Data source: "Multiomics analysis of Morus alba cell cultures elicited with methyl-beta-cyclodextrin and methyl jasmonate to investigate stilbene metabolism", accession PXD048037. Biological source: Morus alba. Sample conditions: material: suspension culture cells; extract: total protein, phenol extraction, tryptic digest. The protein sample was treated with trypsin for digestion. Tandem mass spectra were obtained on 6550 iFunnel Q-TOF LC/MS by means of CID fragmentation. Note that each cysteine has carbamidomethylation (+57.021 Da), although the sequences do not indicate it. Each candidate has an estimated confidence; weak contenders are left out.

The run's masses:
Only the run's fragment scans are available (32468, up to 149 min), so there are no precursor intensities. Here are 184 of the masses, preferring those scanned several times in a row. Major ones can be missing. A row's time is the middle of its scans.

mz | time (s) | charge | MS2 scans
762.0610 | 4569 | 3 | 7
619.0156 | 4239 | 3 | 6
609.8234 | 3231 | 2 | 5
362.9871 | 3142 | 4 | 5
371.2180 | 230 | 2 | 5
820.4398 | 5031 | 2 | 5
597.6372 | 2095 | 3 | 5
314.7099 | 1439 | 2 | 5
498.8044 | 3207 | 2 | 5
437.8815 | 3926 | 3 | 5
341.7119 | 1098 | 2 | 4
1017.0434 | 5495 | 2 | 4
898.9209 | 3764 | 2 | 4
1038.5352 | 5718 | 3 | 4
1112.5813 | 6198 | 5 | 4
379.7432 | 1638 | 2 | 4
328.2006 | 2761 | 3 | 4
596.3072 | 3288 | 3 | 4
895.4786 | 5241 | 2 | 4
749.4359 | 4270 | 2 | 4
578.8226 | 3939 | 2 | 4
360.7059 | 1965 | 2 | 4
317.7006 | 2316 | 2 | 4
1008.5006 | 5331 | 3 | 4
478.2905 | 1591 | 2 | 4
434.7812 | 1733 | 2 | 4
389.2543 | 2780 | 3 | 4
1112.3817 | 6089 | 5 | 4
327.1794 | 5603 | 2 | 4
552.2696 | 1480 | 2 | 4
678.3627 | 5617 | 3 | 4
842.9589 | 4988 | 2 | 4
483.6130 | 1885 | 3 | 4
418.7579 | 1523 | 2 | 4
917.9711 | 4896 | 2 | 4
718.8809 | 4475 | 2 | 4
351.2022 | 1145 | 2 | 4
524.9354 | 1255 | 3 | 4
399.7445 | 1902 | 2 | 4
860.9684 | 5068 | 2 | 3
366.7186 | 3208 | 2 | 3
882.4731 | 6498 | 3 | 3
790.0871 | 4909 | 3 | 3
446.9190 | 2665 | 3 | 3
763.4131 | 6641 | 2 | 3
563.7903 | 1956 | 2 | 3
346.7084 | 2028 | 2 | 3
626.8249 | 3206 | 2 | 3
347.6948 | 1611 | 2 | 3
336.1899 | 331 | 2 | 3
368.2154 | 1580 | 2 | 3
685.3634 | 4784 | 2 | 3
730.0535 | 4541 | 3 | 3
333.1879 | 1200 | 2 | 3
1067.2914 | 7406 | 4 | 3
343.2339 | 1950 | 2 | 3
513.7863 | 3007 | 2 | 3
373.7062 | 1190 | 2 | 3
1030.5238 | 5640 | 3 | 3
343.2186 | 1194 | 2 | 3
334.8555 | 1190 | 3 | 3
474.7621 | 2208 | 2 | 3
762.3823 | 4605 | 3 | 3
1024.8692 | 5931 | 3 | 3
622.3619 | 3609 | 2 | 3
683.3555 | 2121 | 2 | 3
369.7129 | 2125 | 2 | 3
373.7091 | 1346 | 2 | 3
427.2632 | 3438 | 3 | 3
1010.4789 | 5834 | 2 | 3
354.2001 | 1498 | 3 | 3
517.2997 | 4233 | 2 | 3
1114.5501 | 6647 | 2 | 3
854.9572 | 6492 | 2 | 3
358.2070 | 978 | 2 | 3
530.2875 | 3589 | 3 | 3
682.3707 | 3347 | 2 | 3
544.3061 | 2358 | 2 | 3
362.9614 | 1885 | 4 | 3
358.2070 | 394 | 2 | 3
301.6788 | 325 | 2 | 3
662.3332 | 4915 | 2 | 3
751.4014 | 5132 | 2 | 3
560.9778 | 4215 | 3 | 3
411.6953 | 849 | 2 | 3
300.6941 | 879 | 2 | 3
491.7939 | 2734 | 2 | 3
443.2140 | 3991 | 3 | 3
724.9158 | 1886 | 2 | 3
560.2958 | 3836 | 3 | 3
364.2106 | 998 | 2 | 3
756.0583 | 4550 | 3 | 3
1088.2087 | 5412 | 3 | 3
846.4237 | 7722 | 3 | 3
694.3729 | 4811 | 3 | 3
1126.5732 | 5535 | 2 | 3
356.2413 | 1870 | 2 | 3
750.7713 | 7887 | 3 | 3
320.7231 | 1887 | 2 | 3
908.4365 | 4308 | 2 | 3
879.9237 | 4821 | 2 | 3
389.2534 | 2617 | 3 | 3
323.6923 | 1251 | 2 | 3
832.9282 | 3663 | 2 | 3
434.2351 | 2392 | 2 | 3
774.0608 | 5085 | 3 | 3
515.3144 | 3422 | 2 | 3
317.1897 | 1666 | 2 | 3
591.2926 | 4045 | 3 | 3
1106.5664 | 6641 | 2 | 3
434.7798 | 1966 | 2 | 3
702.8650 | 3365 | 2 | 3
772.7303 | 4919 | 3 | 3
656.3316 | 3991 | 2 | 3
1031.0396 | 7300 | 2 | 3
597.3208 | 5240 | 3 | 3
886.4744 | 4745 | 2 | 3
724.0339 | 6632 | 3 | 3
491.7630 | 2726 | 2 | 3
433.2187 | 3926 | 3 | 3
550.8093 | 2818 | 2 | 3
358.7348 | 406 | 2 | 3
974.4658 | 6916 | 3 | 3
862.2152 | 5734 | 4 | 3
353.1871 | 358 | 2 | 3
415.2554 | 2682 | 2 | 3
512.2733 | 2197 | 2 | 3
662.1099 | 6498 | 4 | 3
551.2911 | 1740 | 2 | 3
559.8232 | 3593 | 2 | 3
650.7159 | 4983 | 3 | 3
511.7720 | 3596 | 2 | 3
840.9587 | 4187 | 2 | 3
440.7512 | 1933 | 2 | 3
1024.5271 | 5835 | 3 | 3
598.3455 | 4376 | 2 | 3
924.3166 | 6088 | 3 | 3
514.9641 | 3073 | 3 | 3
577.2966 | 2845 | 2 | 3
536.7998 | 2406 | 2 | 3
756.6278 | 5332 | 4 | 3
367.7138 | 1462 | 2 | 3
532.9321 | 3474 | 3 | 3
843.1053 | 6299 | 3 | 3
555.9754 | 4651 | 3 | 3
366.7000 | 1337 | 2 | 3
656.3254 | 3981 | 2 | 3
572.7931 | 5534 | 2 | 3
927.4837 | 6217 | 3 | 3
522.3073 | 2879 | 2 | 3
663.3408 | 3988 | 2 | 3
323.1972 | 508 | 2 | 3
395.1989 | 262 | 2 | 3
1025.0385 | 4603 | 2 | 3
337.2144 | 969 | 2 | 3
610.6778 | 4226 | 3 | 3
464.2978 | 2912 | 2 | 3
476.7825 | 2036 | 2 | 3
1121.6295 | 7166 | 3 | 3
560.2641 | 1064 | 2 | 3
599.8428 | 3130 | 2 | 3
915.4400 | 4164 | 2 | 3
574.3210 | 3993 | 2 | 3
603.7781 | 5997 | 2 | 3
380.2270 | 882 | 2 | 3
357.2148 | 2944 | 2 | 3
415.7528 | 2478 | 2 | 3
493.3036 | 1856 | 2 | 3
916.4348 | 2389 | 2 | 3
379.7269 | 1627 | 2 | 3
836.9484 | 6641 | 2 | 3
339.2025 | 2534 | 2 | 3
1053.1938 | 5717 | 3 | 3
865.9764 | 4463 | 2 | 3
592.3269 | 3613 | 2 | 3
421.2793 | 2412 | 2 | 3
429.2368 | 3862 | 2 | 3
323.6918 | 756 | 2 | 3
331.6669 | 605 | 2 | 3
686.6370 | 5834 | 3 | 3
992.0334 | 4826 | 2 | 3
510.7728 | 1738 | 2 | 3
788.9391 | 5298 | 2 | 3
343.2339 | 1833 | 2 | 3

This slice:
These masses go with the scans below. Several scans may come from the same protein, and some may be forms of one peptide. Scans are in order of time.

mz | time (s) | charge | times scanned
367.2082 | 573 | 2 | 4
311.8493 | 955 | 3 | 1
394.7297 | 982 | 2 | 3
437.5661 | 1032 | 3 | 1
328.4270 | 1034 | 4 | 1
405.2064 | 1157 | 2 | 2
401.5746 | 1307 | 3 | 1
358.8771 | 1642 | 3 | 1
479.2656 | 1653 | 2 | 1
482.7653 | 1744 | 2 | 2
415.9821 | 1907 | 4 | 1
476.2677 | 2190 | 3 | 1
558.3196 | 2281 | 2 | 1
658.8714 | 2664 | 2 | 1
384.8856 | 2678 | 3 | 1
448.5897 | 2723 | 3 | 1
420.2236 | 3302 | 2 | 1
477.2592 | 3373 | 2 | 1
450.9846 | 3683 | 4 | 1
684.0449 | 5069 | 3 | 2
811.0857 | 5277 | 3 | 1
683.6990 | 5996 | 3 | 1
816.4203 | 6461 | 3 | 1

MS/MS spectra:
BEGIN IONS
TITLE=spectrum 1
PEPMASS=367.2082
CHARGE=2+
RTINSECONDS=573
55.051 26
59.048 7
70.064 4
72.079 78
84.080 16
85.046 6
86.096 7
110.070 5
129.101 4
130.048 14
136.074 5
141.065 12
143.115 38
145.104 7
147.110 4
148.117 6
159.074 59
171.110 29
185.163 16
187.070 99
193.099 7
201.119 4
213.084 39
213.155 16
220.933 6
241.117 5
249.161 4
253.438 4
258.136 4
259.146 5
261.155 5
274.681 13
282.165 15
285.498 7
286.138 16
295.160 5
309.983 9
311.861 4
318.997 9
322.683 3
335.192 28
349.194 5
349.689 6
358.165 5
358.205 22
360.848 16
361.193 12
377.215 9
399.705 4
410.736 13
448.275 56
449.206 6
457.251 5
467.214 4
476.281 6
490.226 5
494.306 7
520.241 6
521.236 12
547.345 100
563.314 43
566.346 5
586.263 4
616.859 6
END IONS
Fragment ions:
y1: 147.110
y3: 335.192
y4: 448.275
y5: 547.345
b2: 187.070
b3: 286.138
y1-H2O: 129.101
a2: 159.074
p-H2O^2: 358.205
immonium V: 72.079
immonium K-NH3: 84.080
immonium L/I: 86.096
Hits:
#1 GEVISTK	0.65
From: 60S ribosomal protein L21-2 (L484_007317, W9RQ16, Morus notabilis), if the peptide is right

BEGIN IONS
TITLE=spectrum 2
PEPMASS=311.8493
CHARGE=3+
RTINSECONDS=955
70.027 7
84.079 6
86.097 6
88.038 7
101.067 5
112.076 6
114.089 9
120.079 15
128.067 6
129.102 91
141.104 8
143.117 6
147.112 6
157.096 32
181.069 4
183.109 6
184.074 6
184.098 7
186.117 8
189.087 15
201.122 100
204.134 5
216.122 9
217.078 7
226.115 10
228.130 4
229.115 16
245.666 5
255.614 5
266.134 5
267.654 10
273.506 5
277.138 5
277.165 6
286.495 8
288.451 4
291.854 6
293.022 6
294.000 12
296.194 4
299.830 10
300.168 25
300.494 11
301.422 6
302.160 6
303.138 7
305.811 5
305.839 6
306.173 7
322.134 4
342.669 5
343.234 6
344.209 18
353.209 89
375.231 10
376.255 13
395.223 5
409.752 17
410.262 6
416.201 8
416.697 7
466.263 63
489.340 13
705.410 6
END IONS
Fragment ions:
y1: 147.112
y3: 376.255
y4: 489.340
y6: 705.410
y6^2: 353.209
y7^2: 409.752
b2: 229.115
y1-H2O: 129.102
y6-H2O^2: 344.209
a1: 88.038
a2: 201.122
p-H2O^3: 305.839
p-NH3^3: 306.173
internal ITK: 343.234
immonium K-NH3: 84.079
immonium L/I: 86.097
Hits:
#1 DIDTITKK	0.90
From: ATP synthase subunit O (L484_012522, W9QMG5, Morus notabilis)

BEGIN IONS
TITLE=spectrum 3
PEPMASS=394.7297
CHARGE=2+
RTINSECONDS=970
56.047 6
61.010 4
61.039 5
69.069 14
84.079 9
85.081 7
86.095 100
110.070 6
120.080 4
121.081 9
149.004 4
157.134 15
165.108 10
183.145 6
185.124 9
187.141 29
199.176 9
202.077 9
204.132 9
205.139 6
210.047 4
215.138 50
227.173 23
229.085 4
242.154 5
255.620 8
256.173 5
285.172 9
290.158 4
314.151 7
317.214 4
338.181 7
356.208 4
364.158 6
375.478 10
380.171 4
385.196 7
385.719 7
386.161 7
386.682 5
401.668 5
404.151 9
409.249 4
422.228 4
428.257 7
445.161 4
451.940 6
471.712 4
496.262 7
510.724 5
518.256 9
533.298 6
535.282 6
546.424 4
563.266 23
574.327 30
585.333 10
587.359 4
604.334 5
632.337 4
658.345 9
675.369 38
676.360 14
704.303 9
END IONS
Fragment ions: -
Hits: no confident match

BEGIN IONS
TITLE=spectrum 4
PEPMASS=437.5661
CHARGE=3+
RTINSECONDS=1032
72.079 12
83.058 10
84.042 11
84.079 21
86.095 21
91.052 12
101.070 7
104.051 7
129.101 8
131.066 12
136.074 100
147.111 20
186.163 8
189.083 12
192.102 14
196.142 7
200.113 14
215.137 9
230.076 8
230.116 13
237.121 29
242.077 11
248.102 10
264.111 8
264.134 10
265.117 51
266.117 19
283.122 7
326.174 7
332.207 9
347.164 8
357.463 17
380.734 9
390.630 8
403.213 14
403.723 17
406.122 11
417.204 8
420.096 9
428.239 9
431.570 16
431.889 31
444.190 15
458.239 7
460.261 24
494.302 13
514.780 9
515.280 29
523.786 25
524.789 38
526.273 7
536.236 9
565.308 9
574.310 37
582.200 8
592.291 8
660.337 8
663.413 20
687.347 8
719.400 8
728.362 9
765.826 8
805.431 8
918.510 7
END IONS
Fragment ions:
y1: 147.111
y4: 494.302
y7: 805.431
y7^2: 403.213
y8: 918.510
y9^2: 523.786
y10^2: 574.310
b2: 265.117
y1-H2O: 129.101
y9-H2O^2: 514.780
y9-NH3^2: 515.280
y10-H2O^2: 565.308
a2: 237.121
p-H2O^3: 431.570
p-NH3^3: 431.889
immonium K-NH3: 84.079
immonium L/I: 86.095
immonium Q: 101.070
immonium Y: 136.074
Hits:
#1 YTQISSHPLHK	0.99
From: Pre-mRNA-processing factor 19 (L484_005710, W9QQ07, Morus notabilis)

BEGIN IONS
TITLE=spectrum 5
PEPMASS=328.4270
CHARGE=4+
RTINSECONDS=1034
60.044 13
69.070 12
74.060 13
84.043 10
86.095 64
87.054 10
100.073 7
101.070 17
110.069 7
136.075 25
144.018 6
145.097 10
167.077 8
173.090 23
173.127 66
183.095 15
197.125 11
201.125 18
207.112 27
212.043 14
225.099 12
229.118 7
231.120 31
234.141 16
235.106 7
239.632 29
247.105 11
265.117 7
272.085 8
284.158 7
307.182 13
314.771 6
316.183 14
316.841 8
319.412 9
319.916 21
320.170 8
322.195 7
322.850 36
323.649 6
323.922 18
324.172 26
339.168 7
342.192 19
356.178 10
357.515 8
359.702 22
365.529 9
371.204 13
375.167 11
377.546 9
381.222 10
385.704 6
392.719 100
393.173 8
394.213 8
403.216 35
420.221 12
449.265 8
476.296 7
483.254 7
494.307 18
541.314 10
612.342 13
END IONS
The same neutral mass as scan 4, in a different charge state and at about the same time. Shared peaks include that scan's b2, y4 and y7^2.
Fragment ions:
y1^2: 74.060
y4: 494.307
y5^2: 316.183
y6^2: 359.702
y7^2: 403.216
b2: 265.117
b3: 393.173
y4-H2O: 476.296
y7-H2O^2: 394.213
b2-H2O: 247.105
b3-H2O: 375.167
p-H2O^4: 323.922
p-NH3^4: 324.172
immonium S: 60.044
immonium Q-NH3: 84.043
immonium L/I: 86.095
immonium Q: 101.070
immonium H: 110.069
immonium Y: 136.075
Hits:
#1 YTQISSHPLHK	0.99
From: Pre-mRNA-processing factor 19 (L484_005710, W9QQ07, Morus notabilis)

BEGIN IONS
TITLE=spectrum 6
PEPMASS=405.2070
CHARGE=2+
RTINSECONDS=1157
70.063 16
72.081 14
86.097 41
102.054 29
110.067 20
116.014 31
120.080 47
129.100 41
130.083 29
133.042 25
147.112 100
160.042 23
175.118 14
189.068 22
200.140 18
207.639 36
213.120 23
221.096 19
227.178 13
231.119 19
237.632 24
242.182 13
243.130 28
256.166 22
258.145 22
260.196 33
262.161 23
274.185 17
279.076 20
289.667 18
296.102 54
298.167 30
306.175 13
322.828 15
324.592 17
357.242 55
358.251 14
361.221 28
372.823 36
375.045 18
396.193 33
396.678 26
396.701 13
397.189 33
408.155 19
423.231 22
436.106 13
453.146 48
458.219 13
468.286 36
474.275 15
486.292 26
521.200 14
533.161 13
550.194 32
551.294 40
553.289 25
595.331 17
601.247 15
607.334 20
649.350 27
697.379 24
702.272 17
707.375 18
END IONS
Fragment ions: -
Hits: no reliable match

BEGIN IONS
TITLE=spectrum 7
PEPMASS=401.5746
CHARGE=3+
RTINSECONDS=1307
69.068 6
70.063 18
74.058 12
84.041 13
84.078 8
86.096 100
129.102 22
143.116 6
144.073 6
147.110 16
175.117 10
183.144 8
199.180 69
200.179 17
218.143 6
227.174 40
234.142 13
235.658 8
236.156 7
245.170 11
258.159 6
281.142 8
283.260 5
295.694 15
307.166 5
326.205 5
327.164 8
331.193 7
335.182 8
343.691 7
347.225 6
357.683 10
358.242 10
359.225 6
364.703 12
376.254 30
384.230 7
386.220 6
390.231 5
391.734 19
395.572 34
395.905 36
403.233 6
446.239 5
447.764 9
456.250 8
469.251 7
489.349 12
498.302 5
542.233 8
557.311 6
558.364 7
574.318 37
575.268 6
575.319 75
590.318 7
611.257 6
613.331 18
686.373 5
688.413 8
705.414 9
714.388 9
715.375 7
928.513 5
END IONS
Compared with scan 2, the neutral mass is about 269.18 Da heavier. Recurring here: that scan's y1, y3, y4 and y6. Moved by the same mass: that scan's b2 to 498.302 (b4 here).
Fragment ions:
y1: 147.110
y3: 376.254
y4: 489.349
y4^2: 245.170
y5^2: 295.694
y6: 705.414
b4: 498.302
b5: 613.331
b5^2: 307.166
b6: 714.388
b8: 928.513
y1-H2O: 129.102
y3-H2O: 358.242
y3-NH3: 359.225
b8-NH3^2: 456.250
p-H2O^3: 395.572
p-NH3^3: 395.905
immonium T: 74.058
immonium L/I: 86.096
Hits:
#1 LRDIDTITKK	0.99
From: ATP synthase subunit O (L484_012522, W9QMG5, Morus notabilis)

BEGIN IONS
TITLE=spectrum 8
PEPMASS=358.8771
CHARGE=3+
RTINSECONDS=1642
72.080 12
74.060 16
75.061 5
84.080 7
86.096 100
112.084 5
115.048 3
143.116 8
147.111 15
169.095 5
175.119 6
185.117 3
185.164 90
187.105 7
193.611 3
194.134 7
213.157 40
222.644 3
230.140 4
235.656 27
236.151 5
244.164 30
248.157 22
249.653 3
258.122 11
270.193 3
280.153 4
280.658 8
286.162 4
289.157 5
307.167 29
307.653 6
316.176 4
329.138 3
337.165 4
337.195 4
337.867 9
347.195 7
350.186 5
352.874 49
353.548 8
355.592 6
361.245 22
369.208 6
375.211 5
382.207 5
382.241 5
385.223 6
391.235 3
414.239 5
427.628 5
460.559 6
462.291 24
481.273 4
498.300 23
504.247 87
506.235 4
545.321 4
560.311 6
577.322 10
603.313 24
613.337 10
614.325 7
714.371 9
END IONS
Compared with scan 7, the neutral mass is about 128.09 Da lighter. Shared peaks include scan 7's b4, b5, b5^2, b6 and y1. Moved by the same mass: scan 7's y3 to 248.157 (y2 here), y6 to 577.322 (y5 here).
Fragment ions:
y1: 147.111
y1^2: 74.060
y2: 248.157
y3: 361.245
y4: 462.291
y5: 577.322
y8^2: 481.273
b2: 270.193
b3: 385.223
b4: 498.300
b4^2: 249.653
b5: 613.337
b5^2: 307.167
b6: 714.371
b7^2: 414.239
y4-H2O^2: 222.644
y5-H2O^2: 280.153
y6-NH3^2: 337.195
p-H2O^3: 352.874
immonium K-NH3: 84.080
immonium L/I: 86.096
Hits:
#1 LRDIDTITK	0.99
From: ATP synthase subunit O (L484_012522, W9QMG5, Morus notabilis)

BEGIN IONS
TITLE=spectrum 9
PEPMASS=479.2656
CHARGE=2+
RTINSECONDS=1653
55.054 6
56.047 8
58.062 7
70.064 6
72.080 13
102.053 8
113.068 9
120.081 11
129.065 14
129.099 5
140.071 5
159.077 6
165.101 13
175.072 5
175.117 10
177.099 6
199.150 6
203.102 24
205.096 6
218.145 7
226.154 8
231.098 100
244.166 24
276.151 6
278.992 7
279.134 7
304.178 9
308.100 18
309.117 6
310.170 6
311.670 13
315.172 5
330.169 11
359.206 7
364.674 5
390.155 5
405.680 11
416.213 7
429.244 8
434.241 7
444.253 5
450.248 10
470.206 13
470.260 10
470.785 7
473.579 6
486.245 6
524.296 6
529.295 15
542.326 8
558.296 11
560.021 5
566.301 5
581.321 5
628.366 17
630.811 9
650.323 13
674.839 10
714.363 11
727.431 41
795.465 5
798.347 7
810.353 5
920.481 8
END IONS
Fragment ions:
y2: 244.166
y4: 416.213
y5: 529.295
y6: 628.366
y7: 727.431
b2: 231.098
b3: 330.169
b5: 542.326
b7: 714.363
y2-H2O: 226.154
b6-H2O: 581.321
a2: 203.102
p-H2O^2: 470.260
immonium P: 70.064
immonium V: 72.080
Hits:
#1 TEVVIGDPK	0.99
From: Universal stress protein A-like protein (L484_007710, W9SLX9, Morus notabilis)

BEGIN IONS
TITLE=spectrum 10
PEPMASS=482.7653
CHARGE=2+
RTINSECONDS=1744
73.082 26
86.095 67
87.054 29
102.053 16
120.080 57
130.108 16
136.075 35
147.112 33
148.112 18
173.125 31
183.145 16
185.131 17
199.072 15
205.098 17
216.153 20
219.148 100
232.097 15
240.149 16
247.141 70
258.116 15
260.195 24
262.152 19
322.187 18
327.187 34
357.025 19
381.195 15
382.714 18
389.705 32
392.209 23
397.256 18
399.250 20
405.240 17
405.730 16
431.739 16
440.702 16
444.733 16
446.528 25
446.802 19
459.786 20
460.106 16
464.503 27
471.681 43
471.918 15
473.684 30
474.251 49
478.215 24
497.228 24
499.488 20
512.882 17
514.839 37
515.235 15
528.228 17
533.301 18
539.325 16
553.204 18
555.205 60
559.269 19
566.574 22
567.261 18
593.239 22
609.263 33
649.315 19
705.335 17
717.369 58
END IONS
Fragment ions:
y1: 147.112
y2: 260.195
y3: 397.256
y5: 539.325
y6^2: 327.187
b2: 199.072
b5: 497.228
b7: 705.335
p-NH3^2: 474.251
immonium L/I: 86.095
immonium N: 87.054
Hits:
#1 (-17.03)-QSLNAAHIK	0.99
From: Protein ABCI7 (L484_023299, W9RZ07, Morus notabilis)

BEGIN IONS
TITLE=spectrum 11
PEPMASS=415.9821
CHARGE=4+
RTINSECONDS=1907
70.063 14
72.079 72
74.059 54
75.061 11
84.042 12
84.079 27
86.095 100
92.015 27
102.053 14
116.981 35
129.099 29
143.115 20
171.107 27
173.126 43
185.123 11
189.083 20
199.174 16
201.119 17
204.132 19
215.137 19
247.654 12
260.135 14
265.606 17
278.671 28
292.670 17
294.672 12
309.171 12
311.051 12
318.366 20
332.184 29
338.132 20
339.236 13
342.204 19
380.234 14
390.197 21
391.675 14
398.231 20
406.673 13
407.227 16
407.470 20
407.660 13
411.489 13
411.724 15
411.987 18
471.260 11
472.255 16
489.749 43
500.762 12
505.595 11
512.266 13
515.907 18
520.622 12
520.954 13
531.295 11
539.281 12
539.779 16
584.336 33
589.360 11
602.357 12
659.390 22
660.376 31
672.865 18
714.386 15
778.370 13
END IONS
Fragment ions:
y1^2: 74.059
y5^2: 332.184
y6: 778.370
y6^3: 260.135
y8^2: 489.749
y9^2: 539.281
y12^2: 672.865
y14^3: 520.622
b2: 189.083
b5: 471.260
b6: 584.336
b6^2: 292.670
b7^2: 342.204
b14^3: 505.595
p-NH3^4: 411.724
immonium P: 70.063
immonium V: 72.079
immonium E-H2O: 84.042
immonium K-NH3: 84.079
immonium L/I: 86.095
immonium E: 102.053
y14^3 iso1: 520.954
y9^2 iso1: 539.779
Hits:
#1 TSKPGIVSIDIHHEK	0.99
From: Pre-mRNA-processing factor 19 (L484_005710, W9QQ07, Morus notabilis)

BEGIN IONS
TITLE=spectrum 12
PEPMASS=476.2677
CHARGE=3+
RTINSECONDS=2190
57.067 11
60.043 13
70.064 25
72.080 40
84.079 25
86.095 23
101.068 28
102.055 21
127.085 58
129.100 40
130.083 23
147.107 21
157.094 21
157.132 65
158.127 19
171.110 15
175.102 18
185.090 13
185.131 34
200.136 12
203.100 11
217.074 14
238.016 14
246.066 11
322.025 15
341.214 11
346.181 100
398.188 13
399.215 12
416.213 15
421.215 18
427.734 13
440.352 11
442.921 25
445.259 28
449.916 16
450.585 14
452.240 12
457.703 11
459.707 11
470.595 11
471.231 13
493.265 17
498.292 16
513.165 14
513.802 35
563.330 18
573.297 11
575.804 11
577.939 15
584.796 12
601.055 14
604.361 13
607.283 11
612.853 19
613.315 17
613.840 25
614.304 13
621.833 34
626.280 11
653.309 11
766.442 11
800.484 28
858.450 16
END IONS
Fragment ions:
y3: 346.181
y4: 445.259
y7: 858.450
y11^2: 621.833
b2: 185.131
b4: 341.214
b8^2: 427.734
y7-NH3^2: 421.215
y10-NH3^2: 584.796
y11-NH3^2: 613.315
a2: 157.132
p-NH3^3: 470.595
immonium V: 72.080
immonium L/I: 86.095
immonium E: 102.055
Hits:
#1 AIGVEVNK(+43.01)QVGNR	0.90
From: 60S ribosomal protein L21-2 (L484_007317, W9RQ16, Morus notabilis)

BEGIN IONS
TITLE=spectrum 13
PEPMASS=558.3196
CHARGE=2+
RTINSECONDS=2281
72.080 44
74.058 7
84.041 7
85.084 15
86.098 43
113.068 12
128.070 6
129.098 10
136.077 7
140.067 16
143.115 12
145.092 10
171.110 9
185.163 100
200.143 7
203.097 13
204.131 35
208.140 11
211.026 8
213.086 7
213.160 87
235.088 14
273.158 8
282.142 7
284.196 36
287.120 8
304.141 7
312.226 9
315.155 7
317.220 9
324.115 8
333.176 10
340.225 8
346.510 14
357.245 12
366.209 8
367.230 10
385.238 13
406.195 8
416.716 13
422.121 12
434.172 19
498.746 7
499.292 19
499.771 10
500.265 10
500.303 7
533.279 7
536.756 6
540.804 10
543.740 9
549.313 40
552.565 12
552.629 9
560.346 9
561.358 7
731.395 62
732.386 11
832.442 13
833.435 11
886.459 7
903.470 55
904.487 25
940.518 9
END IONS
Fragment ions:
y2: 204.131
y3: 317.220
y7: 731.395
y8: 832.442
y8^2: 416.716
y9: 903.470
b2: 213.160
b3: 284.196
b4: 385.238
y9-NH3: 886.459
y10-H2O^2: 499.771
y10-NH3^2: 500.265
b4-H2O: 367.230
a2: 185.163
p-H2O^2: 549.313
immonium V: 72.080
immonium L/I: 86.098
Hits:
#1 VLATPTTDLGK	0.98
From: 26S proteasome non-ATPase regulatory subunit 4 homolog (L484_024990, W9QKL5, Morus notabilis)

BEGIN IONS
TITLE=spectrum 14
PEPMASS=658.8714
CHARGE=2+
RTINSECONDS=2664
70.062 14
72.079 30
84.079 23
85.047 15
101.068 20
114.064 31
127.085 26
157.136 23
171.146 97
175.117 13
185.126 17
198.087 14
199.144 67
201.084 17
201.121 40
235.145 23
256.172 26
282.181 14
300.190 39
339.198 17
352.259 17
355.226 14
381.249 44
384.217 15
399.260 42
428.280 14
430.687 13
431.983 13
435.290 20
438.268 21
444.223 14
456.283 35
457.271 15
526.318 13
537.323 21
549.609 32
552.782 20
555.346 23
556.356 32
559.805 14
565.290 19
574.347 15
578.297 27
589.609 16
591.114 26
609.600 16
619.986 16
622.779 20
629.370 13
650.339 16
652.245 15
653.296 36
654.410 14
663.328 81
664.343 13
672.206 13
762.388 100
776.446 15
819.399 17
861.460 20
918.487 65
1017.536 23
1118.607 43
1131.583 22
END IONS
Fragment ions:
y7: 663.328
y8: 762.388
y9: 861.460
y10: 918.487
y12: 1118.607
y12^2: 559.805
b2: 199.144
b3: 300.190
b4: 399.260
b5: 456.283
b6: 555.346
b7: 654.410
b3-H2O: 282.181
b4-H2O: 381.249
b5-H2O: 438.268
a2: 171.146
internal VT: 201.121
immonium V: 72.079
Hits:
#1 VVTVGVVGGSDLSK	0.90
From: Phosphomannomutase (L484_006555, W9RXE2, Morus notabilis)

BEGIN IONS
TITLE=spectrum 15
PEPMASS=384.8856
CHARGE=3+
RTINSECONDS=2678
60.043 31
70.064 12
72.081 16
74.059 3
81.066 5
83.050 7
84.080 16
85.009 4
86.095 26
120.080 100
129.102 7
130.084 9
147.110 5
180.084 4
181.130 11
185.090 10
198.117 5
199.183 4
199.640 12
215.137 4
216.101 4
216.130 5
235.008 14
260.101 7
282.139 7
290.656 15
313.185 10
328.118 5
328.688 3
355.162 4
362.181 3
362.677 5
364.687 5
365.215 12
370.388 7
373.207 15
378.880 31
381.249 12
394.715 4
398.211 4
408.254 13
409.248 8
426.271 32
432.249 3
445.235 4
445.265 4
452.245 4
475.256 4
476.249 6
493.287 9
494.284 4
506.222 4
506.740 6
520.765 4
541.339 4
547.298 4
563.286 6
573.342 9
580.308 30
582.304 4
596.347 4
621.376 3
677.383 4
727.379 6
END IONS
Fragment ions:
y1: 147.110
y1^2: 74.059
y3: 365.215
y5: 580.308
y5^2: 290.656
y6: 727.379
b2: 216.130
b3: 313.185
b4: 426.271
b5: 573.342
b7^2: 394.715
y1-H2O: 129.102
y1-NH3: 130.084
y4-NH3: 476.249
y5-NH3: 563.286
y5-NH3^2: 282.139
b4-H2O: 408.254
b4-NH3: 409.248
p-H2O^3: 378.880
internal SP: 185.090
immonium S: 60.043
immonium P: 70.064
immonium K-NH3: 84.080
immonium L/I: 86.095
immonium F: 120.080
Hits:
#1 KSPLFSQFAK	0.99
From: ATP synthase subunit O (L484_012522, W9QMG5, Morus notabilis)

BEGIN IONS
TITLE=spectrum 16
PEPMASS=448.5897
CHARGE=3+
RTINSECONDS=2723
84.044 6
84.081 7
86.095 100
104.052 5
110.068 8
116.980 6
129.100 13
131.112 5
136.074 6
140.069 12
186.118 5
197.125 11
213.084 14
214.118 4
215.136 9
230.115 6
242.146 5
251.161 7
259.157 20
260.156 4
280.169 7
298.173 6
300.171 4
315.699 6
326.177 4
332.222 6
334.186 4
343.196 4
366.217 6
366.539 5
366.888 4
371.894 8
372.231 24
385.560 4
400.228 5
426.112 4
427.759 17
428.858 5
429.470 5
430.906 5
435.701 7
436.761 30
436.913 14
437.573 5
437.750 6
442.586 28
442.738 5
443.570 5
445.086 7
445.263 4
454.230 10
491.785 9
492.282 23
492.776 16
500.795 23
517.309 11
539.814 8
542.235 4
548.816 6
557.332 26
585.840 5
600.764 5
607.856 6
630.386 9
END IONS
Fragment ions:
y5: 517.309
y5^2: 259.157
y6: 630.386
y6^2: 315.699
y8^2: 436.761
y9^2: 500.795
y10^2: 557.332
y10^3: 371.894
y11^2: 607.856
y8-H2O^2: 427.759
y9-H2O^2: 491.785
y9-NH3^2: 492.282
y10-NH3^2: 548.816
b2-H2O: 213.084
b4-H2O: 454.230
p-H2O^3: 442.586
internal TL: 215.136
internal TLQ: 343.196
immonium E-H2O: 84.044
immonium K-NH3: 84.081
immonium L/I: 86.095
Hits:
#1 ETLQEIIGQGKK	0.99
From: ATP synthase subunit O (L484_012522, W9QMG5, Morus notabilis)

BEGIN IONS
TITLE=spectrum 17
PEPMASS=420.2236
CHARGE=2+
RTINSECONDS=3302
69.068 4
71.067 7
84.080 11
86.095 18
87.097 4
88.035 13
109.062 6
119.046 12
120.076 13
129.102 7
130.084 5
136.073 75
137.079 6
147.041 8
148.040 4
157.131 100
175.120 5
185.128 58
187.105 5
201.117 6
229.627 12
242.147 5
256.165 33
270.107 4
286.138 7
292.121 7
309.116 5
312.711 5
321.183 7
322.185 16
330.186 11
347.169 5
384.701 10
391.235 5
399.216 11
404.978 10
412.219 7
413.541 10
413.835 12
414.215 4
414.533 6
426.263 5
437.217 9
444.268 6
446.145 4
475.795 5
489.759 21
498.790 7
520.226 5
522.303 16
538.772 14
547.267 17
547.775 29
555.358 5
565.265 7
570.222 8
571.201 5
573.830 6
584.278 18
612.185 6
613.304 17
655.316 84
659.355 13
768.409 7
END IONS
Fragment ions:
y1: 175.120
y2: 322.185
y3: 437.217
y4: 584.278
y5: 655.316
y6: 768.409
y6^2: 384.701
b2: 185.128
b3: 256.165
a2: 157.131
immonium L/I: 86.095
immonium L/I iso1: 87.097
Hits:
#1 AIAFDFR	0.99
From: Epoxide hydrolase 2 (L484_011046, W9R4J1, Morus notabilis)

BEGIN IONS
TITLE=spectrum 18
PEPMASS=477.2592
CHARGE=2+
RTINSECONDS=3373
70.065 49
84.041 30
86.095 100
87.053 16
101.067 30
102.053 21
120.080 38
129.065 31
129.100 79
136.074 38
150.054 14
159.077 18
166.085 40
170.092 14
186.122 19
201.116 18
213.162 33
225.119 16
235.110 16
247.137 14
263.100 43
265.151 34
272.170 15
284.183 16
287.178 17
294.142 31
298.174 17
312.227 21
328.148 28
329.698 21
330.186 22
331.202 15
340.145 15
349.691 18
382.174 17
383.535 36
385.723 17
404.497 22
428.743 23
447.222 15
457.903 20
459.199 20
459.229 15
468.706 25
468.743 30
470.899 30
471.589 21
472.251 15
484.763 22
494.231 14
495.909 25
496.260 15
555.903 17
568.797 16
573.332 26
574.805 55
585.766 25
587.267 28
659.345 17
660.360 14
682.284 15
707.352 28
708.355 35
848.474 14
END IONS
Fragment ions:
y1: 166.085
y2: 294.142
b5: 573.332
b6: 660.360
p-NH3^2: 468.743
internal SPL: 298.174
immonium P: 70.065
immonium L/I: 86.095
immonium F: 120.080
Hits:
#1 KSPLFSQF	0.35
From: ATP synthase subunit O (L484_012522, W9QMG5, Morus notabilis), if the peptide is right

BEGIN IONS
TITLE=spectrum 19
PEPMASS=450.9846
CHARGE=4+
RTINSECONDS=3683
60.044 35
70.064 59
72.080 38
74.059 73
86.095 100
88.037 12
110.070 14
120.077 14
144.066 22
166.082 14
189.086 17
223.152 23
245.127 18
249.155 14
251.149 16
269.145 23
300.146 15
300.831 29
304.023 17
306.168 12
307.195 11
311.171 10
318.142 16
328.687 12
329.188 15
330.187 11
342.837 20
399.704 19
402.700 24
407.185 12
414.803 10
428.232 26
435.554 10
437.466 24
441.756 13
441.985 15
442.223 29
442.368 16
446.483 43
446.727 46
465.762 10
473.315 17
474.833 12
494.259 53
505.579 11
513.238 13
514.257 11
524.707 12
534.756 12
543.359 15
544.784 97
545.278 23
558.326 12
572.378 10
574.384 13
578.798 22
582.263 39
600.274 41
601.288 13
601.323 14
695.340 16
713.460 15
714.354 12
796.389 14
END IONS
Fragment ions:
y3: 329.188
y7^2: 328.687
y9^3: 300.831
y10^2: 494.259
y11^2: 544.784
y12^2: 601.323
b2: 251.149
b4: 513.238
b5: 600.274
b5-H2O: 582.263
b6-H2O: 695.340
b7-H2O: 796.389
b8-H2O^2: 442.223
a2: 223.152
p-H2O^4: 446.483
p-NH3^4: 446.727
internal TS: 189.086
internal PF: 245.127
immonium S: 60.044
immonium P: 70.064
immonium T: 74.059
immonium L/I: 86.095
immonium D: 88.037
immonium H: 110.070
Hits:
#1 HIDFSLTSPFGGGRPGR	0.99
From: 40S ribosomal protein S9-2 (L484_006534, W9QV98, Morus notabilis)

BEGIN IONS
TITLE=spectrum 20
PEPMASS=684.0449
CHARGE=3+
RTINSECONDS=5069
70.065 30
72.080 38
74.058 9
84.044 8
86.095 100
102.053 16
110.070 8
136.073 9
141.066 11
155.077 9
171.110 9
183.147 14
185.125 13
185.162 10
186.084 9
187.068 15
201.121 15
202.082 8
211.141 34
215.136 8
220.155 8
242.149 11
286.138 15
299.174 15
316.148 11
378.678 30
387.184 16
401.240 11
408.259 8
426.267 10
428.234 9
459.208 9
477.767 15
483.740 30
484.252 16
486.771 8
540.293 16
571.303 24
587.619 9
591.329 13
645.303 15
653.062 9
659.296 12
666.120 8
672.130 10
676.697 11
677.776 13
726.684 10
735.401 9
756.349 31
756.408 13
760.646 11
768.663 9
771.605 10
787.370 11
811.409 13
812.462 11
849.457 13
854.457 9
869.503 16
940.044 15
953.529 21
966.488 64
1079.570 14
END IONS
Fragment ions:
y5: 659.296
y6: 756.349
y6^2: 378.678
y8: 966.488
y8^2: 483.740
y9: 1079.570
y9^2: 540.293
b3: 286.138
b4: 387.184
b6: 571.303
b9-H2O: 854.457
b10-H2O: 953.529
internal IP-CO: 183.147
internal VT: 201.121
internal IP: 211.141
internal VTTV: 401.240
immonium P: 70.065
immonium V: 72.080
immonium T: 74.058
immonium E-H2O: 84.044
immonium L/I: 86.095
immonium E: 102.053
Hits:
#1 GEVTAIVTTVIPLPPEEER	0.90
From: ATP synthase subunit O (L484_012522, W9QMG5, Morus notabilis)

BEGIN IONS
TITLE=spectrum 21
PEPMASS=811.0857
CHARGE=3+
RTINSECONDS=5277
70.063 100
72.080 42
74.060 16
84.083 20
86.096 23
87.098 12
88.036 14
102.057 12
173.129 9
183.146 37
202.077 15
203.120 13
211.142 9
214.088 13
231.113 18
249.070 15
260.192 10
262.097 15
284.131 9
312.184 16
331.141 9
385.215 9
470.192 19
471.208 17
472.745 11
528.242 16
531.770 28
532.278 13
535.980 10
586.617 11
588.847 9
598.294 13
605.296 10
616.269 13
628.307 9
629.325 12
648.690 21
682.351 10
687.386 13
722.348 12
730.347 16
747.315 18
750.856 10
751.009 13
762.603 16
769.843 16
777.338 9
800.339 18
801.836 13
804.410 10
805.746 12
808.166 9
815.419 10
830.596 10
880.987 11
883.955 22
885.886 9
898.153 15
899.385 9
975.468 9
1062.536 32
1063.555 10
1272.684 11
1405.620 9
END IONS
Fragment ions:
y1^2: 74.060
y2: 260.192
y6: 687.386
y9: 1062.536
y9^2: 531.770
y11: 1272.684
b2: 231.113
b6: 616.269
a2: 203.120
immonium P: 70.063
immonium V: 72.080
immonium L/I: 86.096
Hits:
#1 MVEGAQLETVTPIPYDVVNDLK	0.65
From: 60S ribosomal protein L21-2 (L484_007317, W9RQ16, Morus notabilis), if the peptide is right

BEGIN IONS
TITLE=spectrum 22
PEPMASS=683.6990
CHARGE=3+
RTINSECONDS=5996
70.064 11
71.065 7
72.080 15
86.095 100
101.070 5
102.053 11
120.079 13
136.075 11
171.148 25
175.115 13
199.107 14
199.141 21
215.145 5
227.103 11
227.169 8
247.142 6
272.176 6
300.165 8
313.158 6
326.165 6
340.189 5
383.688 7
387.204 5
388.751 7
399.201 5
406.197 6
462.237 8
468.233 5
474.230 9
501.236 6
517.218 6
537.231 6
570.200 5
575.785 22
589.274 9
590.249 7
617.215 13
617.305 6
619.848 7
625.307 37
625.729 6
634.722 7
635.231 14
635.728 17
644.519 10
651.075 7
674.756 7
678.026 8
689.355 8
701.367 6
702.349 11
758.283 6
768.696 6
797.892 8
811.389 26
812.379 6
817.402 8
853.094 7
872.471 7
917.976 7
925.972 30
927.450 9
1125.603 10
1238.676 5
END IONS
Fragment ions:
y4: 625.307
y4^2: 313.158
y5: 811.389
y5^2: 406.197
y8^2: 575.785
y14^2: 925.972
b2: 199.141
b10: 1125.603
b11: 1238.676
b11^2: 619.848
a2: 171.148
p-NH3^3: 678.026
internal PE-CO: 199.107
internal PE: 227.103
internal VF: 247.142
immonium P: 70.064
immonium V: 72.080
immonium L/I: 86.095
immonium E: 102.053
immonium F: 120.079
immonium Y: 136.075
Hits:
#1 VVVFLHGFPEIWYTWR	0.90
From: Epoxide hydrolase 2 (L484_011046, W9R4J1, Morus notabilis)

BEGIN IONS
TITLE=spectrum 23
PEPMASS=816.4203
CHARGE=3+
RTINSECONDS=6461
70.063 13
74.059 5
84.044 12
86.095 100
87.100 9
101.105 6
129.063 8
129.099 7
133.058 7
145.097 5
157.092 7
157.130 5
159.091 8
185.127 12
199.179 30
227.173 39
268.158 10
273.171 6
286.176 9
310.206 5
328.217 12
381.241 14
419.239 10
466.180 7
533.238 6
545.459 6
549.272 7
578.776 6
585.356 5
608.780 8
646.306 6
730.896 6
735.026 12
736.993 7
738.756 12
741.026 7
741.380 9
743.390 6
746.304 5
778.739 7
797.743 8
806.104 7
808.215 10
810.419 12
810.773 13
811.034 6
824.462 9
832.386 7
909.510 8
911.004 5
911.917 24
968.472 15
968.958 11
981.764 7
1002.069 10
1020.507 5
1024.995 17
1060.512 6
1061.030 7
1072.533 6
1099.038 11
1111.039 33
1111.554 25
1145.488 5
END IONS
Fragment ions:
y1^2: 74.059
y6: 743.390
y14^2: 911.917
y15^2: 968.472
y16^2: 1024.995
y17^2: 1060.512
y18^2: 1111.039
y18^3: 741.026
b2: 227.173
b3: 328.217
y9-NH3: 1111.554
b3-H2O: 310.206
a2: 199.179
p-H2O^3: 810.419
internal AL: 185.127
internal LTA: 286.176
immonium E-H2O: 84.044
immonium L/I: 86.095
immonium W: 159.091
immonium L/I iso1: 87.100
Hits:
#1 LLTALICEYLEWAQLNHTMK	0.90
From: FGFR1 oncogene partner (L484_017238, W9RFJ1, Morus notabilis)

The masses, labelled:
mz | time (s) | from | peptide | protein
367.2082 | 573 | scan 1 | GEVISTK (uncertain) | 60S ribosomal protein L21-2 (W9RQ16), if the peptide is right
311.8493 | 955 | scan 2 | DIDTITKK | ATP synthase subunit O (W9QMG5)
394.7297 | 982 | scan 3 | unassigned | -
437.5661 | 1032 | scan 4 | YTQISSHPLHK | Pre-mRNA-processing factor 19 (W9QQ07)
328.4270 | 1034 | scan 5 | YTQISSHPLHK | Pre-mRNA-processing factor 19 (W9QQ07)
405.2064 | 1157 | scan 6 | unassigned | -
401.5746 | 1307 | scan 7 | LRDIDTITKK | ATP synthase subunit O (W9QMG5)
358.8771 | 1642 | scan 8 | LRDIDTITK | ATP synthase subunit O (W9QMG5)
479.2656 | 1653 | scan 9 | TEVVIGDPK | Universal stress protein A-like protein (W9SLX9)
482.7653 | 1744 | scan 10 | (-17.03)-QSLNAAHIK | Protein ABCI7 (W9RZ07)
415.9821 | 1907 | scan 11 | TSKPGIVSIDIHHEK | Pre-mRNA-processing factor 19 (W9QQ07)
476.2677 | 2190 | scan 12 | AIGVEVNK(+43.01)QVGNR | 60S ribosomal protein L21-2 (W9RQ16)
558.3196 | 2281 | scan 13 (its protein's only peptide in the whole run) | VLATPTTDLGK | 26S proteasome non-ATPase regulatory subunit 4 homolog (W9QKL5) (rests on one peptide)
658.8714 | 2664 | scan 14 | VVTVGVVGGSDLSK | Phosphomannomutase (W9RXE2)
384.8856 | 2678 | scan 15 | KSPLFSQFAK | ATP synthase subunit O (W9QMG5)
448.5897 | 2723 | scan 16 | ETLQEIIGQGKK | ATP synthase subunit O (W9QMG5)
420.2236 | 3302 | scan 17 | AIAFDFR | Epoxide hydrolase 2 (W9R4J1)
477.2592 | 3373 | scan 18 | KSPLFSQF (only a guess) | ATP synthase subunit O (W9QMG5), if the peptide is right
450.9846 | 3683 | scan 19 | HIDFSLTSPFGGGRPGR | 40S ribosomal protein S9-2 (W9QV98)
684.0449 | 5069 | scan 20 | GEVTAIVTTVIPLPPEEER | ATP synthase subunit O (W9QMG5)
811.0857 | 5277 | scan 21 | MVEGAQLETVTPIPYDVVNDLK (uncertain) | 60S ribosomal protein L21-2 (W9RQ16), if the peptide is right
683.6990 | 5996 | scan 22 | VVVFLHGFPEIWYTWR | Epoxide hydrolase 2 (W9R4J1)
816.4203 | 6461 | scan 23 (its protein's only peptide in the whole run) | LLTALICEYLEWAQLNHTMK | FGFR1 oncogene partner (W9RFJ1) (rests on one peptide)

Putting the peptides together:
- Scans 2, 7, 8, 15, 16 and 20: 6 peptides of ATP synthase subunit O (L484_012522, W9QMG5, Morus notabilis). These scans cover residues 137-146, 185-194, 204-222 and 226-237 of its 285 residues. Scan 18 may belong here too.
- Scans 4, 5 and 11: 2 peptides of Pre-mRNA-processing factor 19 (L484_005710, W9QQ07, Morus notabilis). These scans cover residues 259-284 of its 572 residues.
- Scans 17 and 22: 2 peptides of Epoxide hydrolase 2 (L484_011046, W9R4J1, Morus notabilis). These scans cover residues 27-42 and 55-61 of its 315 residues.